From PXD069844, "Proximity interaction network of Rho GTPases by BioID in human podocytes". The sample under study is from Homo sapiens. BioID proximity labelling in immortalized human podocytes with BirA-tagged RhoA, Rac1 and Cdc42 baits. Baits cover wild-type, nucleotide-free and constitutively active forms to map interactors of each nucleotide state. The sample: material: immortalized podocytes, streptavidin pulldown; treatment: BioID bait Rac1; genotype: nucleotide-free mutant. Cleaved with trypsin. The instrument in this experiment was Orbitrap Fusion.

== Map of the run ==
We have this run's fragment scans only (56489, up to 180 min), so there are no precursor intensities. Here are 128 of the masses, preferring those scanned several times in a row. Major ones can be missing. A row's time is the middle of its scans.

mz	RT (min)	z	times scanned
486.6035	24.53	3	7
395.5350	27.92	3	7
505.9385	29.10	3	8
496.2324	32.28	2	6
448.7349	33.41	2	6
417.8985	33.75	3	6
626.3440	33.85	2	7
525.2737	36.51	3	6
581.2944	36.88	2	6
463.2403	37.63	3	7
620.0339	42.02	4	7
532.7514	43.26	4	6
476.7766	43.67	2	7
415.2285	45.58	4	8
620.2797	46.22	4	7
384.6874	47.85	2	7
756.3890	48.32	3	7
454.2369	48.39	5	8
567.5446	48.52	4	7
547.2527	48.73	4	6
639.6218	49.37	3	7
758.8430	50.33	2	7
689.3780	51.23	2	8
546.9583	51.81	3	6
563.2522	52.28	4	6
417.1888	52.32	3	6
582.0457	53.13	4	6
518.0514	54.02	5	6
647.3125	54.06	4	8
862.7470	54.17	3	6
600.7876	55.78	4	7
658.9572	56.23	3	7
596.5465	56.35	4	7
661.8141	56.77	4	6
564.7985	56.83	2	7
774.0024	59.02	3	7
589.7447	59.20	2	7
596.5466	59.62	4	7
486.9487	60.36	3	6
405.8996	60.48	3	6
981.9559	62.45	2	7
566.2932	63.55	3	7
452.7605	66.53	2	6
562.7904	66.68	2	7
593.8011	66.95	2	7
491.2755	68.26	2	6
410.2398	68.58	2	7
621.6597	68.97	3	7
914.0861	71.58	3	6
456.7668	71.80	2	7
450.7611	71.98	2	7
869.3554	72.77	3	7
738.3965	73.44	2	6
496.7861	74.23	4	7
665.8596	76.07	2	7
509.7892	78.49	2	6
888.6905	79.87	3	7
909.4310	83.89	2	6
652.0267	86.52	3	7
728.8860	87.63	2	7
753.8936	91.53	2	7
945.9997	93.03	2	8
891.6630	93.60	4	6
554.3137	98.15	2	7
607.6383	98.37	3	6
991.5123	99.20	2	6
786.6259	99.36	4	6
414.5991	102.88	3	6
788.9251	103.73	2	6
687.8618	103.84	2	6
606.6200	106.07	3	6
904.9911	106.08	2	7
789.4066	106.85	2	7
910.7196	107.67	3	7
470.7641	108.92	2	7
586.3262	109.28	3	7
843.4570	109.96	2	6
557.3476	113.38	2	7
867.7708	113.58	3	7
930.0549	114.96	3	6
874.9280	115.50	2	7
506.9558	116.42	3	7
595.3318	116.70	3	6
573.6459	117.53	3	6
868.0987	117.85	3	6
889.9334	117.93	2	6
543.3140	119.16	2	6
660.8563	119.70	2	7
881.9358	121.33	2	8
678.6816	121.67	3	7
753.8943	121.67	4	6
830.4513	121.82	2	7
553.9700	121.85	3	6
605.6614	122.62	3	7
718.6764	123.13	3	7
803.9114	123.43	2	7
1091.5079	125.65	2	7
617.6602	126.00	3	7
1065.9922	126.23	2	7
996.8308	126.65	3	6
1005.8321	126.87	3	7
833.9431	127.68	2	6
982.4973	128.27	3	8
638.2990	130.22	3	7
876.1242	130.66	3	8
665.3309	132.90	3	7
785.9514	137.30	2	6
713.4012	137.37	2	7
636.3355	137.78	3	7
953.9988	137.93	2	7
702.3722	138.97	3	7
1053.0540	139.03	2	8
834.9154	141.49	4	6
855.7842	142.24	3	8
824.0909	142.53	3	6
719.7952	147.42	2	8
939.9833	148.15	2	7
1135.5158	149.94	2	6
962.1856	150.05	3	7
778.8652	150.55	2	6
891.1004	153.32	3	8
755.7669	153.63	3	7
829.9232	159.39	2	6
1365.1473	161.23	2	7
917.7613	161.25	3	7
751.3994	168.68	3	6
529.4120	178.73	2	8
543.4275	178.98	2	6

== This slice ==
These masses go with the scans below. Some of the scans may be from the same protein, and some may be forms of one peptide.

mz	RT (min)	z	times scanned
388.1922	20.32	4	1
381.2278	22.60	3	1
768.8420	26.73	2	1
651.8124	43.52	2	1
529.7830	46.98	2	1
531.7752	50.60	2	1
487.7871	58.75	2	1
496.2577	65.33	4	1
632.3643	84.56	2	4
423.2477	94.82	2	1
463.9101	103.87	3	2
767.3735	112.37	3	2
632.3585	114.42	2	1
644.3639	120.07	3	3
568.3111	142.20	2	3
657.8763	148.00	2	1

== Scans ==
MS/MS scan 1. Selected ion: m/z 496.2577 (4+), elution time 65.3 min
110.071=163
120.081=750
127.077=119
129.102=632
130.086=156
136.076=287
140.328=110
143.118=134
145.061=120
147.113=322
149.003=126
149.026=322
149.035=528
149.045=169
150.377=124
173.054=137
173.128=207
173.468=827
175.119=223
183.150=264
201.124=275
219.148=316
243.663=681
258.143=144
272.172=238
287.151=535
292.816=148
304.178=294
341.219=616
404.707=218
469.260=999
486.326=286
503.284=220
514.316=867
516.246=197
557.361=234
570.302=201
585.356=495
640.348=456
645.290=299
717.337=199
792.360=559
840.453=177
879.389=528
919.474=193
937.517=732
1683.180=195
Peptide call: FRPLADGSSNPSLHENLK [probable, 90%]
Protein: EvC complex member EVC (EVC, P57679)
Fragment ions: 147.113 y1; 503.284 y4; 640.348 y5; 840.453 y7; 937.517 y8; 469.260 y8++; 304.178 b2; 514.316 b4; 585.356 b5; 129.102 y1-H2O; 130.086 y1-NH3; 287.151 b2-NH3; 557.361 a5; 110.071 imm(H); 120.081 imm(F)
Likely also present: ISFEDEPR (2+, m/z 496.74): 175.119 y1; 201.124 b2; 272.172 y2; 516.246 y4; 645.290 y5; 792.360 y6; 879.389 y7

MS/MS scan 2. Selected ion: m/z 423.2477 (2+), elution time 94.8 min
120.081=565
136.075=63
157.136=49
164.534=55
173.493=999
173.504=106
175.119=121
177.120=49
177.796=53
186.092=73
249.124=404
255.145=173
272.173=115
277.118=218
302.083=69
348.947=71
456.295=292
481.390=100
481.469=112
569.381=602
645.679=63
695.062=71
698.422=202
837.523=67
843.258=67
Peptide call: FEIALPR [confident, 99%]
Protein: CUB domain-containing protein 1 (CDCP1, Q9H5V8)
Fragment ions: 175.119 y1; 272.173 y2; 456.295 y4; 569.381 y5; 698.422 y6; 277.118 b2; 255.145 y2-NH3; 249.124 a2; 120.081 imm(F)

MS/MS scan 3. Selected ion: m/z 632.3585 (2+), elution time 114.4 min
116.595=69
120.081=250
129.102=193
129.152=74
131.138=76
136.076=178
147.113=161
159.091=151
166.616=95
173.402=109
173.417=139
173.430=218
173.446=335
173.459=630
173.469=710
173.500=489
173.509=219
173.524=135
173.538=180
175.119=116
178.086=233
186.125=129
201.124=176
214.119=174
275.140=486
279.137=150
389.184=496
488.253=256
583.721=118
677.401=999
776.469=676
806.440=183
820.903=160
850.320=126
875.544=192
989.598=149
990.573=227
Peptide call: (+27.99)-FVNVVPTFGKK [probable, 85%]
Protein: Ubiquitin-like FUBI-ribosomal protein eS30 fusion protein (FAU, P62861)
Fragment ions: 147.113 y1; 677.401 y6; 776.469 y7; 875.544 y8; 275.140 b2; 389.184 b3; 488.253 b4; 129.102 y1-H2O; 120.081 imm(F)

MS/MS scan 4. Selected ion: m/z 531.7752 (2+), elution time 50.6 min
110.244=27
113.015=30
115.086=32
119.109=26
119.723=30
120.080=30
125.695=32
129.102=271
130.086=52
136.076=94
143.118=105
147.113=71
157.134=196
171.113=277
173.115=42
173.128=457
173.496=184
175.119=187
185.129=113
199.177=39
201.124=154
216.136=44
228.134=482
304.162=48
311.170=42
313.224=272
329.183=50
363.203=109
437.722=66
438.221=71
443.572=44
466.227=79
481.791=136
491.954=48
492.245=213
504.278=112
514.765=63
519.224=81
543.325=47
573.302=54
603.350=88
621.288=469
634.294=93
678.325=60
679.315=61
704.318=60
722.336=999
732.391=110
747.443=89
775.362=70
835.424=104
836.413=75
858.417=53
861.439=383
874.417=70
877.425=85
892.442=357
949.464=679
Peptide call: LGGLTEESTR [confident, 99%]
Protein: EvC complex member EVC (EVC, P57679)
Fragment ions: 175.119 y1; 363.203 y3; 492.245 y4; 621.288 y5; 722.336 y6; 835.424 y7; 892.442 y8; 949.464 y9; 171.113 b2; 228.134 b3; 704.318 y6-H2O; 874.417 y8-H2O; 437.722 y8-H2O++; 466.227 y9-H2O++; 143.118 a2; 329.183 int(GGLT); 438.221 y8-H2O++ iso1
Likely also present: TVEEVTVER (2+, m/z 531.28): 201.124 b2; 304.162 y2; 504.278 y4; 603.350 y5; 732.391 y6; 861.439 y7

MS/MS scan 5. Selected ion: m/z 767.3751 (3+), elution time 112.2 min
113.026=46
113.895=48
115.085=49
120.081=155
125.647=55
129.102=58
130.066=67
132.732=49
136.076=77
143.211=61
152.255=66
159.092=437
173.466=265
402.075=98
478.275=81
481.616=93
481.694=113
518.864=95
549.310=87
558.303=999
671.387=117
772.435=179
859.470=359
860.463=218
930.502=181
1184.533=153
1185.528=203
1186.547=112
Peptide call: NHLLADGGSFGDWASTIPGQTR [probable, 90%]
Protein: Rho GTPase-activating protein 10 (ARHGAP10, A1A4S6)
Fragment ions: 558.303 y5; 671.387 y6; 772.435 y7; 859.470 y8; 930.502 y9; 478.275 b4; 549.310 b5; 1184.533 b12; 120.081 imm(F); 159.092 imm(W); 1185.528 b12 iso1

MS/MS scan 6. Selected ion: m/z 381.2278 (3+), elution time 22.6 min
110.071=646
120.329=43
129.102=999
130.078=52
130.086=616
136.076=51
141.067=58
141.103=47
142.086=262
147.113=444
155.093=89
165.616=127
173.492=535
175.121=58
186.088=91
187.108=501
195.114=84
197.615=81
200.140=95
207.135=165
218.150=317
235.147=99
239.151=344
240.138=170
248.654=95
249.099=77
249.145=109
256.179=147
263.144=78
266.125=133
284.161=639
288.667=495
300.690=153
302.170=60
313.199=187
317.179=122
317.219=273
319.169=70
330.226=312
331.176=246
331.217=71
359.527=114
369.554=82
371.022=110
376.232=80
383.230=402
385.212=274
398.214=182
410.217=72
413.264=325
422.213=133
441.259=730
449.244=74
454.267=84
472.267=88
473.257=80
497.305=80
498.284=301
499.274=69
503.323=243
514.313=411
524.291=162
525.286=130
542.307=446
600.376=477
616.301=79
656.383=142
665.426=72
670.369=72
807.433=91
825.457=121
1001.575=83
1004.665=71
Peptide call: VRGQTPK(+58.01)VAK [likely, 75%]
Protein: Ubiquitin-like FUBI-ribosomal protein eS30 fusion protein (FAU, P62861), if the peptide is right
Fragment ions: 147.113 y1; 218.150 y2; 317.219 y3; 503.323 y4; 600.376 y5; 300.690 y5++; 256.179 b2; 313.199 b3; 441.259 b4; 542.307 b5; 825.457 b7; 498.284 b9++; 129.102 y1-H2O; 130.086 y1-NH3; 200.140 y2-H2O; 239.151 b2-NH3; 524.291 b5-H2O; 525.286 b5-NH3; 263.144 b5-NH3++; 413.264 a4; 514.313 a5; 383.230 int(PK(+58.01)V); 385.212 int(TPK(+58.01)); 454.267 int(PK(+58.01)VA)

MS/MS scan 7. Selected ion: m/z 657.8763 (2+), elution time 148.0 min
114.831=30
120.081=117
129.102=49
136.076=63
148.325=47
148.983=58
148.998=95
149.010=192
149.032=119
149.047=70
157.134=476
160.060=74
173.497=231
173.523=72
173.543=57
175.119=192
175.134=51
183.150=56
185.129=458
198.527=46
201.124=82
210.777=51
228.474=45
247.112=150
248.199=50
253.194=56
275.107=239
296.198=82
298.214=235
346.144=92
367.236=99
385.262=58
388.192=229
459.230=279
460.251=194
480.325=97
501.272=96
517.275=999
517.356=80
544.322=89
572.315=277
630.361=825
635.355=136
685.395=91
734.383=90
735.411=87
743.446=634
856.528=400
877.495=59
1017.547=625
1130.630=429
Peptide call: AILC(+58.01)LLLGGVER [confident, 99%]
Protein: DNA replication licensing factor MCM3 (MCM3, P25205)
Fragment ions: 175.119 y1; 460.251 y4; 517.275 y5; 630.361 y6; 743.446 y7; 856.528 y8; 1017.547 y9; 1130.630 y10; 185.129 b2; 298.214 b3; 459.230 b4; 572.315 b5; 685.395 b6; 157.134 a2; 544.322 a5; 247.112 int(LC(+58.01)-CO); 275.107 int(LC(+58.01)); 388.192 int(ILC(+58.01)); 501.272 int(ILC(+58.01)L)

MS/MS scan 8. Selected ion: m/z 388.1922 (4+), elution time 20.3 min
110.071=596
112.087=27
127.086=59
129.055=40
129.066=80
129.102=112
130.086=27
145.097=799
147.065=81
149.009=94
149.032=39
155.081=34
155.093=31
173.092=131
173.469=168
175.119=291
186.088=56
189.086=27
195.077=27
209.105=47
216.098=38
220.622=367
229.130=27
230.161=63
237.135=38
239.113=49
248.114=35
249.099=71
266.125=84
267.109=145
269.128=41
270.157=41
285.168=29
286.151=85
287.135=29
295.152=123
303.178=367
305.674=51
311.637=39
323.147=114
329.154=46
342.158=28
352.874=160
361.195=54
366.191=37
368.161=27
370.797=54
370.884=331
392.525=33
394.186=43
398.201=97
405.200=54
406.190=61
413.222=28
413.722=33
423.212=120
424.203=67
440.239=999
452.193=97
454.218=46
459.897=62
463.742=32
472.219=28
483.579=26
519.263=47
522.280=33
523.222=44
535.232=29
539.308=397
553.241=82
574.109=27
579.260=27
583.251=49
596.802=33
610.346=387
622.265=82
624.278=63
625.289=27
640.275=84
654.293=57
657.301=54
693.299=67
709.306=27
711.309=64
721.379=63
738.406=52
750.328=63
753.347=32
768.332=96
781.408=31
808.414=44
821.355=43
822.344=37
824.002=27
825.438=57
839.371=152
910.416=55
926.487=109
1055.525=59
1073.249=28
Peptide call: TAGGAHETSQAVHQR [confident, 99%]
Protein: EvC complex member EVC (EVC, P57679)
Fragment ions: 175.119 y1; 303.178 y2; 440.239 y3; 220.622 y3++; 539.308 y4; 270.157 y4++; 610.346 y5; 305.674 y5++; 738.406 y6; 825.438 y7; 413.222 y7++; 926.487 y8; 463.742 y8++; 1055.525 y9; 596.802 y10++; 398.201 y10+++; 459.897 y13+++; 483.579 y14+++; 173.092 b2; 287.135 b4; 624.278 b7; 285.168 y2-H2O; 286.151 y2-NH3; 423.212 y3-NH3; 522.280 y4-NH3; 721.379 y6-NH3; 361.195 y6-NH3++; 808.414 y7-NH3; 519.263 y9-H2O++; 155.081 b2-H2O; 269.128 b4-H2O; 239.113 b6-H2O++; 145.097 a2; 129.066 int(AG); 186.088 int(AGG); 189.086 int(TS); 209.105 int(AH); 216.098 int(SQ); 237.135 int(VH); 249.099 int(HE-H2O); 266.125 int(HQ); 267.109 int(HE); 323.147 int(GGAH); 368.161 int(HET); 110.071 imm(H); 112.087 imm(R-NH3)

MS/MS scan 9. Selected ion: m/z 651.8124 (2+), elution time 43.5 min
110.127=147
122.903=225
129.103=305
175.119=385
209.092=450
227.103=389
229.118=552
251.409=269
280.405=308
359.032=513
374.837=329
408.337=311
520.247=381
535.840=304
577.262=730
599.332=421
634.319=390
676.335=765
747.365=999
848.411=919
Peptide call: EPVETAVDNNSK [probable, 90%]
Protein: Anamorsin (CIAPIN1, Q6FI81)
Fragment ions: 577.262 y5; 676.335 y6; 747.365 y7; 848.411 y8; 227.103 b2; 129.103 y1-H2O; 209.092 b2-H2O; 229.118 int(VE)

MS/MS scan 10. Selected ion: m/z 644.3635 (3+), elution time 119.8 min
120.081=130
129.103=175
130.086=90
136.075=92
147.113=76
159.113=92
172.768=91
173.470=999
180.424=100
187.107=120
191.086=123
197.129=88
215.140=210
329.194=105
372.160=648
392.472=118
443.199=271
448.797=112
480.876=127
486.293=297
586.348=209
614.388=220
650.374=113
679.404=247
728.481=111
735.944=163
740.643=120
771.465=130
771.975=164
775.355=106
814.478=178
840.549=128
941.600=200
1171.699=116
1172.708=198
Peptide call: EIM(+15.99)ALSVTETLIKPLEK [confident, 99%]
Protein: Rho GTPase-activating protein 10 (ARHGAP10, A1A4S6)
Fragment ions: 147.113 y1; 486.293 y4; 614.388 y5; 840.549 y7; 941.600 y8; 1171.699 y10; 586.348 y10++; 679.404 y12++; 735.944 y13++; 771.465 y14++; 129.103 y1-H2O; 130.086 y1-NH3; 372.160 b3-H2O; 443.199 b4-H2O; 215.140 a2; 159.113 int(SV-CO); 187.107 int(SV)

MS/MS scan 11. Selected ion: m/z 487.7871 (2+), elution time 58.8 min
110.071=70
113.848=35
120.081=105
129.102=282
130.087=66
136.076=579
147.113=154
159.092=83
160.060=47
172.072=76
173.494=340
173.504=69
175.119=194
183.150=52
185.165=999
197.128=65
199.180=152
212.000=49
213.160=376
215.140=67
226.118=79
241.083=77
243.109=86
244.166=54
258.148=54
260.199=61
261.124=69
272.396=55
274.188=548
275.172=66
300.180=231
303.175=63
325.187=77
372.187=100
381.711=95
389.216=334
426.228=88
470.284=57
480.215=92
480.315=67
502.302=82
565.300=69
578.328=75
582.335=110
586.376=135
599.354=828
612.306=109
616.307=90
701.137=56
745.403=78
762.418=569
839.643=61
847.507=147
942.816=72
Peptide call: VIYPINQK [confident, 99%]
Protein: EvC complex member EVC (EVC, P57679)
Fragment ions: 147.113 y1; 275.172 y2; 389.216 y3; 502.302 y4; 599.354 y5; 300.180 y5++; 762.418 y6; 381.711 y6++; 213.160 b2; 129.102 y1-H2O; 130.087 y1-NH3; 258.148 y2-NH3; 372.187 y3-NH3; 582.335 y5-NH3; 745.403 y6-NH3; 185.165 a2; 243.109 int(NQ); 261.124 int(YP); 325.187 int(PIN); 136.076 imm(Y)

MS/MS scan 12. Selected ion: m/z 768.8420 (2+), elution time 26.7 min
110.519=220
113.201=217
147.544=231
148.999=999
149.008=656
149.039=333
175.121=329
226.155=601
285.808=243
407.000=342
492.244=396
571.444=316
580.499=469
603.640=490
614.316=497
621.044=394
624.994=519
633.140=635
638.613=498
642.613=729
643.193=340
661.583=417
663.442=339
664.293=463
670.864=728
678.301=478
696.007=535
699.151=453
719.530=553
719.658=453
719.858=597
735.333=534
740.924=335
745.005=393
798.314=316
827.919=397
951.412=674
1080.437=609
Peptide call: LSQQESEAGDSGNSK [probable, 90%]
Protein: EvC complex member EVC (EVC, P57679)
Fragment ions: 492.244 y5; 664.293 y7; 735.333 y8; 951.412 y10; 1080.437 y11

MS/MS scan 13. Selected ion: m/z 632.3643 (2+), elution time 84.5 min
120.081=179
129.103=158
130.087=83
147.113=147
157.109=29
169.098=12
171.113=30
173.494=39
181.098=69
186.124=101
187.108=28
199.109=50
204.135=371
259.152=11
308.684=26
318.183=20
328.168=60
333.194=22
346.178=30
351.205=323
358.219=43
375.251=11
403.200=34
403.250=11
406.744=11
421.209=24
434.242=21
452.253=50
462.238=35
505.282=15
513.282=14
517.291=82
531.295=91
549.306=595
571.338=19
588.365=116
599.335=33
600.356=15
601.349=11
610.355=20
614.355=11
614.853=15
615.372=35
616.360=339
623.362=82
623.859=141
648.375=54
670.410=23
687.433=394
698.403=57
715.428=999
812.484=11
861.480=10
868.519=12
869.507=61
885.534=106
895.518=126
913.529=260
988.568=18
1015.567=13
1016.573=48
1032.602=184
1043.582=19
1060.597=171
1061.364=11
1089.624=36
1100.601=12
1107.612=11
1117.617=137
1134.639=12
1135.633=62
Peptide call: RFVNVVPTFGK [confident, 99%]
Protein: Ubiquitin-like FUBI-ribosomal protein eS30 fusion protein (FAU, P62861)
Fragment ions: 147.113 y1; 204.135 y2; 351.205 y3; 452.253 y4; 549.306 y5; 648.375 y6; 861.480 y8; 403.250 b3; 517.291 b4; 616.360 b5; 308.684 b5++; 715.428 b6; 358.219 b6++; 812.484 b7; 406.744 b7++; 913.529 b8; 1060.597 b9; 1117.617 b10; 129.103 y1-H2O; 130.087 y1-NH3; 186.124 y2-H2O; 187.108 y2-NH3; 333.194 y3-H2O; 434.242 y4-H2O; 531.295 y5-H2O; 1089.624 y10-H2O; 599.335 b5-NH3; 698.403 b6-NH3; 895.518 b8-H2O; 1043.582 b9-NH3; 1100.601 b10-NH3; 375.251 a3; 588.365 a5; 687.433 a6; 885.534 a8; 1032.602 a9; 623.362 precursor-H2O++; 623.859 precursor-NH3++; 171.113 int(PT-CO); 181.098 int(PT-H2O); 199.109 int(PT); 328.168 int(PTF-H2O); 346.178 int(PTF); 403.200 int(PTFG); 120.081 imm(F)

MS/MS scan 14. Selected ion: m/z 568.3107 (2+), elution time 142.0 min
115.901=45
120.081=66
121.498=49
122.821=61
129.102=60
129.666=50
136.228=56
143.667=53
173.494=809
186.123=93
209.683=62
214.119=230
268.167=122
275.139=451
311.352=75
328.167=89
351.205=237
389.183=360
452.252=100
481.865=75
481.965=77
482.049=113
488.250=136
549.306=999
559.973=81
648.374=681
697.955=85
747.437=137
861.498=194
Against scan 3, this peptide measures about 128.10 Da lighter. The peaks in common include that scan's b2, b3 and b4. Moved by the same mass: that scan's y6 to 549.306 (y5 here), y7 to 648.374 (y6 here), y8 to 747.437 (y7 here).
Peptide call: (+27.99)-FVNVVPTFGK [probable, 90%]
Protein: Ubiquitin-like FUBI-ribosomal protein eS30 fusion protein (FAU, P62861)
Fragment ions: 351.205 y3; 452.252 y4; 549.306 y5; 648.374 y6; 747.437 y7; 861.498 y8; 275.139 b2; 389.183 b3; 488.250 b4; 129.102 y1-H2O; 186.123 y2-H2O; 214.119 int(VN); 120.081 imm(F)

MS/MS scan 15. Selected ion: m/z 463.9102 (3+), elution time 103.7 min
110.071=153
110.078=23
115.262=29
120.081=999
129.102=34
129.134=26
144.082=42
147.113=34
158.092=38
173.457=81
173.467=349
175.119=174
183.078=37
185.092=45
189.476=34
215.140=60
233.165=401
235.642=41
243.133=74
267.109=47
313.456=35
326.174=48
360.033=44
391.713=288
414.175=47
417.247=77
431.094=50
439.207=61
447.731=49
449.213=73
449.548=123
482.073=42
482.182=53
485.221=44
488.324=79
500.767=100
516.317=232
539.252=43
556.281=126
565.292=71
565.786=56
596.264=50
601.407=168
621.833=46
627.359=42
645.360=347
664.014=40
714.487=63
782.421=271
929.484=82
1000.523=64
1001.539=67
Peptide call: FLEAFHEVLER [confident, 99%]
Protein: EvC complex member EVC (EVC, P57679)
Fragment ions: 175.119 y1; 417.247 y3; 516.317 y4; 645.360 y5; 782.421 y6; 391.713 y6++; 929.484 y7; 1000.523 y8; 500.767 y8++; 565.292 y9++; 621.833 y10++; 158.092 y1-NH3; 627.359 y5-H2O; 556.281 y9-H2O++; 233.165 a2; 215.140 int(LE-CO); 243.133 int(LE); 267.109 int(HE); 110.071 imm(H); 120.081 imm(F)

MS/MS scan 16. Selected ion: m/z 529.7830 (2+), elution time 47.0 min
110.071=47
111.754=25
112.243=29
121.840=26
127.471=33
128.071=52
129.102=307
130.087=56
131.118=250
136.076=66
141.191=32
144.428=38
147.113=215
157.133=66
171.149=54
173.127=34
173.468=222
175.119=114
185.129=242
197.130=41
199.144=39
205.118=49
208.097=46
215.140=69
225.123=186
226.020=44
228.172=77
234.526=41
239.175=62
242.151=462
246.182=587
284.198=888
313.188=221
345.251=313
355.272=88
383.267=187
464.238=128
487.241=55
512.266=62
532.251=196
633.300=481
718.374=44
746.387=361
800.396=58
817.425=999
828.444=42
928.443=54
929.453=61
Peptide call: LQALTGNEGR [confident, 99%]
Protein: Anamorsin (CIAPIN1, Q6FI81)
Fragment ions: 175.119 y1; 532.251 y5; 633.300 y6; 746.387 y7; 817.425 y8; 242.151 b2; 313.188 b3; 800.396 y8-NH3; 928.443 y9-NH3; 464.238 y9-H2O++; 225.123 b2-NH3; 157.133 int(AL-CO); 185.129 int(AL); 197.130 int(LT-H2O); 215.140 int(LT); 929.453 y9-NH3 iso1

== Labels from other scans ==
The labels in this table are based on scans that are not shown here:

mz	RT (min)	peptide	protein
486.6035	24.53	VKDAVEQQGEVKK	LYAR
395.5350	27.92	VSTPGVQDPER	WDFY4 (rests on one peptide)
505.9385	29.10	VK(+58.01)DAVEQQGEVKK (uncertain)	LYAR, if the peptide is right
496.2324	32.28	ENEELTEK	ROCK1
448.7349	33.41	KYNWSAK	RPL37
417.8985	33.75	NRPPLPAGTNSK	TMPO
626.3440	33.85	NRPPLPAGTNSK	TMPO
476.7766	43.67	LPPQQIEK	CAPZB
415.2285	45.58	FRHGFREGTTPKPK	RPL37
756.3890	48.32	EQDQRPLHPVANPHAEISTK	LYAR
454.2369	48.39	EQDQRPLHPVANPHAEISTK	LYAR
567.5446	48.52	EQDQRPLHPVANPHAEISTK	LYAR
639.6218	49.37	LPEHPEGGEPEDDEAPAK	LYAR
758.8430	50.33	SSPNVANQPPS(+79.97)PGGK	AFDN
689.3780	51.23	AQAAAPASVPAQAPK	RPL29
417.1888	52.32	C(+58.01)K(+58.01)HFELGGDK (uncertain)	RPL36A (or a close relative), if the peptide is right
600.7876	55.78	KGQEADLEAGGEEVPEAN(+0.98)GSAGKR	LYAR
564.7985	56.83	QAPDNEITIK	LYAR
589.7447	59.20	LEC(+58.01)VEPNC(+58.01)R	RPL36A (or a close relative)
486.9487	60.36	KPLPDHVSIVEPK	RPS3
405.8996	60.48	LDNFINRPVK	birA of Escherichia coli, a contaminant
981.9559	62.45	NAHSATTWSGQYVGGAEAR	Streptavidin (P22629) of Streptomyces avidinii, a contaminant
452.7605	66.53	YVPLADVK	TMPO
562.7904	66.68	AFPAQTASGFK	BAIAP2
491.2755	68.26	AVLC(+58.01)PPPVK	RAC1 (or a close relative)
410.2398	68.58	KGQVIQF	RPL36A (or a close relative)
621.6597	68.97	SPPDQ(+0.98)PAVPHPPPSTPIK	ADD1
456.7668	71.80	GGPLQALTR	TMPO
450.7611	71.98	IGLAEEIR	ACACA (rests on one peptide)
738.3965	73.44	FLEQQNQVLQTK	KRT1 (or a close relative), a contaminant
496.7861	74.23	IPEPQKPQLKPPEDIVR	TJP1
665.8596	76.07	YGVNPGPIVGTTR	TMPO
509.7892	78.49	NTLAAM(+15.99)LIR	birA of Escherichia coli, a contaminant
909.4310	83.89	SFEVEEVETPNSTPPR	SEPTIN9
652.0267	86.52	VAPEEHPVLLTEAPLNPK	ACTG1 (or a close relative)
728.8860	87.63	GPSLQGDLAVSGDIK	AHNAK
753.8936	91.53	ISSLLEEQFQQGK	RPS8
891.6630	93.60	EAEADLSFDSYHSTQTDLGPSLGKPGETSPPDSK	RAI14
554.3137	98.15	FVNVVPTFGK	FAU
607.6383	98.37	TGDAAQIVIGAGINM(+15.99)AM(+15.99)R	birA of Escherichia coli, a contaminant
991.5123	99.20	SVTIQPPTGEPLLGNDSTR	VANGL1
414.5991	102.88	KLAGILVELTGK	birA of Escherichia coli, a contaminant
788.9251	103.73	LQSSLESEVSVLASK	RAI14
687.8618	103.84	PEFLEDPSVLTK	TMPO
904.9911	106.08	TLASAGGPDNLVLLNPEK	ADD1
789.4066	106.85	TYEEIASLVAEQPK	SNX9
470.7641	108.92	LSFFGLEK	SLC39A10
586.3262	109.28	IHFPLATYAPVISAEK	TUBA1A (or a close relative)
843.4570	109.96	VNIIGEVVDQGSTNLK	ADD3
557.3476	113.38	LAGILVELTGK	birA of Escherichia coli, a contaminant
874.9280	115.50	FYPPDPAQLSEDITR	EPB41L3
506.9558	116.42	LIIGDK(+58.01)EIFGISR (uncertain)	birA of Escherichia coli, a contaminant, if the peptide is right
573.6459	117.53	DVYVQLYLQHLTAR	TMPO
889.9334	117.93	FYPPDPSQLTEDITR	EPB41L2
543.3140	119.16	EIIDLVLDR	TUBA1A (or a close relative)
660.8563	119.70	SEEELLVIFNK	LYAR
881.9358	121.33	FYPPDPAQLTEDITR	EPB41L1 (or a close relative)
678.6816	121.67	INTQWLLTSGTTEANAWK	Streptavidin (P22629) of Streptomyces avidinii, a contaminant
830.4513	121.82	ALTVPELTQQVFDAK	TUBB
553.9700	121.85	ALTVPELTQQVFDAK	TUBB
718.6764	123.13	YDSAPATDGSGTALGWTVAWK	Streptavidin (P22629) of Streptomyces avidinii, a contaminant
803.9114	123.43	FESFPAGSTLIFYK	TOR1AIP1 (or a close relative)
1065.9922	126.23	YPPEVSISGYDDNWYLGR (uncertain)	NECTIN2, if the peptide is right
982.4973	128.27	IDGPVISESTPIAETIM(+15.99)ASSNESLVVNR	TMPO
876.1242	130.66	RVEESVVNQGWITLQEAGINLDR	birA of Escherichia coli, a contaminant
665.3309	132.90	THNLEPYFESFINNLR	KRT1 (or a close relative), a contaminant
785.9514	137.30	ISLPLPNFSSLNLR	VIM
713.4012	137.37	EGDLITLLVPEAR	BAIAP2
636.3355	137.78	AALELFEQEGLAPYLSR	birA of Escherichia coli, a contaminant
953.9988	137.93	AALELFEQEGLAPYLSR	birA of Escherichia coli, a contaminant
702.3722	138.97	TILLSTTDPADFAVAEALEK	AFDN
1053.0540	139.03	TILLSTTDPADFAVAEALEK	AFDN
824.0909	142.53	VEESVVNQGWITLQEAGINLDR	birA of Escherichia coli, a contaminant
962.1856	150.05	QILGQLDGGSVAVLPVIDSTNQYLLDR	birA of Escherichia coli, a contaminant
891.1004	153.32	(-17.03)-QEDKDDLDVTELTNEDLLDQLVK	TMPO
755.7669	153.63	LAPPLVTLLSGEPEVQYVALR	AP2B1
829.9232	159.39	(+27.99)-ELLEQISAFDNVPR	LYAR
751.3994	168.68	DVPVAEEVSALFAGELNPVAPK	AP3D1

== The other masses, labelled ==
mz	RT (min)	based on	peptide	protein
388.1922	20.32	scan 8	TAGGAHETSQAVHQR	EVC
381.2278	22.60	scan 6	VRGQTPK(+58.01)VAK (uncertain)	FAU, if the peptide is right
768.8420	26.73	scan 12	LSQQESEAGDSGNSK	EVC
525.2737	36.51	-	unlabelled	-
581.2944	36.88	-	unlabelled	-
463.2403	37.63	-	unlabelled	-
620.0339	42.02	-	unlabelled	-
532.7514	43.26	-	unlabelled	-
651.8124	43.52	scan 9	EPVETAVDNNSK	CIAPIN1
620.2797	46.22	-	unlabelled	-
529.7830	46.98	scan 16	LQALTGNEGR	CIAPIN1
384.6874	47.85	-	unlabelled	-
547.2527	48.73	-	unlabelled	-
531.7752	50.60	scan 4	LGGLTEESTR	EVC
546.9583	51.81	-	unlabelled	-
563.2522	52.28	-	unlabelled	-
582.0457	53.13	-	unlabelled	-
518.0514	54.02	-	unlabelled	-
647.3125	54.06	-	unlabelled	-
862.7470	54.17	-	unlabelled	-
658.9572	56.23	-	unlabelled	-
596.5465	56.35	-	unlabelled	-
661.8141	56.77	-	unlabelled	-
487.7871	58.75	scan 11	VIYPINQK	EVC
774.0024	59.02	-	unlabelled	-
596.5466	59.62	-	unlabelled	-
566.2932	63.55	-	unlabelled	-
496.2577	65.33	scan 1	FRPLADGSSNPSLHENLK	EVC
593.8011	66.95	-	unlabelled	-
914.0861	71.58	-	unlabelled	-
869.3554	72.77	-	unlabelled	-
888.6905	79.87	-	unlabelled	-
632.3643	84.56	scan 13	RFVNVVPTFGK	FAU
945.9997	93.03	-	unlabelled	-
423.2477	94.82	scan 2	FEIALPR	CDCP1
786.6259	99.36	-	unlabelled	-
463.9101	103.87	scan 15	FLEAFHEVLER	EVC
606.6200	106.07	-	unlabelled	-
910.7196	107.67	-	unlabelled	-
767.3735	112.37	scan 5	NHLLADGGSFGDWASTIPGQTR	ARHGAP10
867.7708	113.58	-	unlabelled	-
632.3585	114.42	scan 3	(+27.99)-FVNVVPTFGKK	FAU
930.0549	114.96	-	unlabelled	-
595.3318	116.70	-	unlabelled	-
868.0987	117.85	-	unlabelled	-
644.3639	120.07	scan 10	EIM(+15.99)ALSVTETLIKPLEK	ARHGAP10
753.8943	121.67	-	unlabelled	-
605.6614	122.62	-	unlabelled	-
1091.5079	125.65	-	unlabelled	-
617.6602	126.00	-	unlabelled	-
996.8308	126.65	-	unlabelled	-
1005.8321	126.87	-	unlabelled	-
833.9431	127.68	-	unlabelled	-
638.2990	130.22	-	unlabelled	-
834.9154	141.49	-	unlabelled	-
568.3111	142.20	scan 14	(+27.99)-FVNVVPTFGK	FAU
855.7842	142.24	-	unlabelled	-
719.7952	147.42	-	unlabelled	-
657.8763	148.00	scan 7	AILC(+58.01)LLLGGVER	MCM3
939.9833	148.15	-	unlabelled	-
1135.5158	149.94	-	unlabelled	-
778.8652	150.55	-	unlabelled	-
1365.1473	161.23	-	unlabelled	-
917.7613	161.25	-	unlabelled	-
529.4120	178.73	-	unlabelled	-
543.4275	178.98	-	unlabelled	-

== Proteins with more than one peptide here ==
- Scans 1, 4, 8, 11, 12 and 15: 6 peptides of EvC complex member EVC (EVC, P57679). These scans cover residues 119-144, 486-496, 623-632, 840-854 and 969-983 of its 992 residues.
- Scans 3, 13 and 14: 3 peptides of Ubiquitin-like FUBI-ribosomal protein eS30 fusion protein (FAU, P62861). These scans cover residues 115-126 of its 133 residues. Scan 6 may belong here too.
- Scans 5 and 10: 2 peptides of Rho GTPase-activating protein 10 (ARHGAP10, A1A4S6). These scans cover residues 102-118 and 660-681 of its 786 residues.
- Scans 9 and 16: 2 peptides of Anamorsin (CIAPIN1, Q6FI81). These scans cover residues 32-41 and 97-108 of its 312 residues.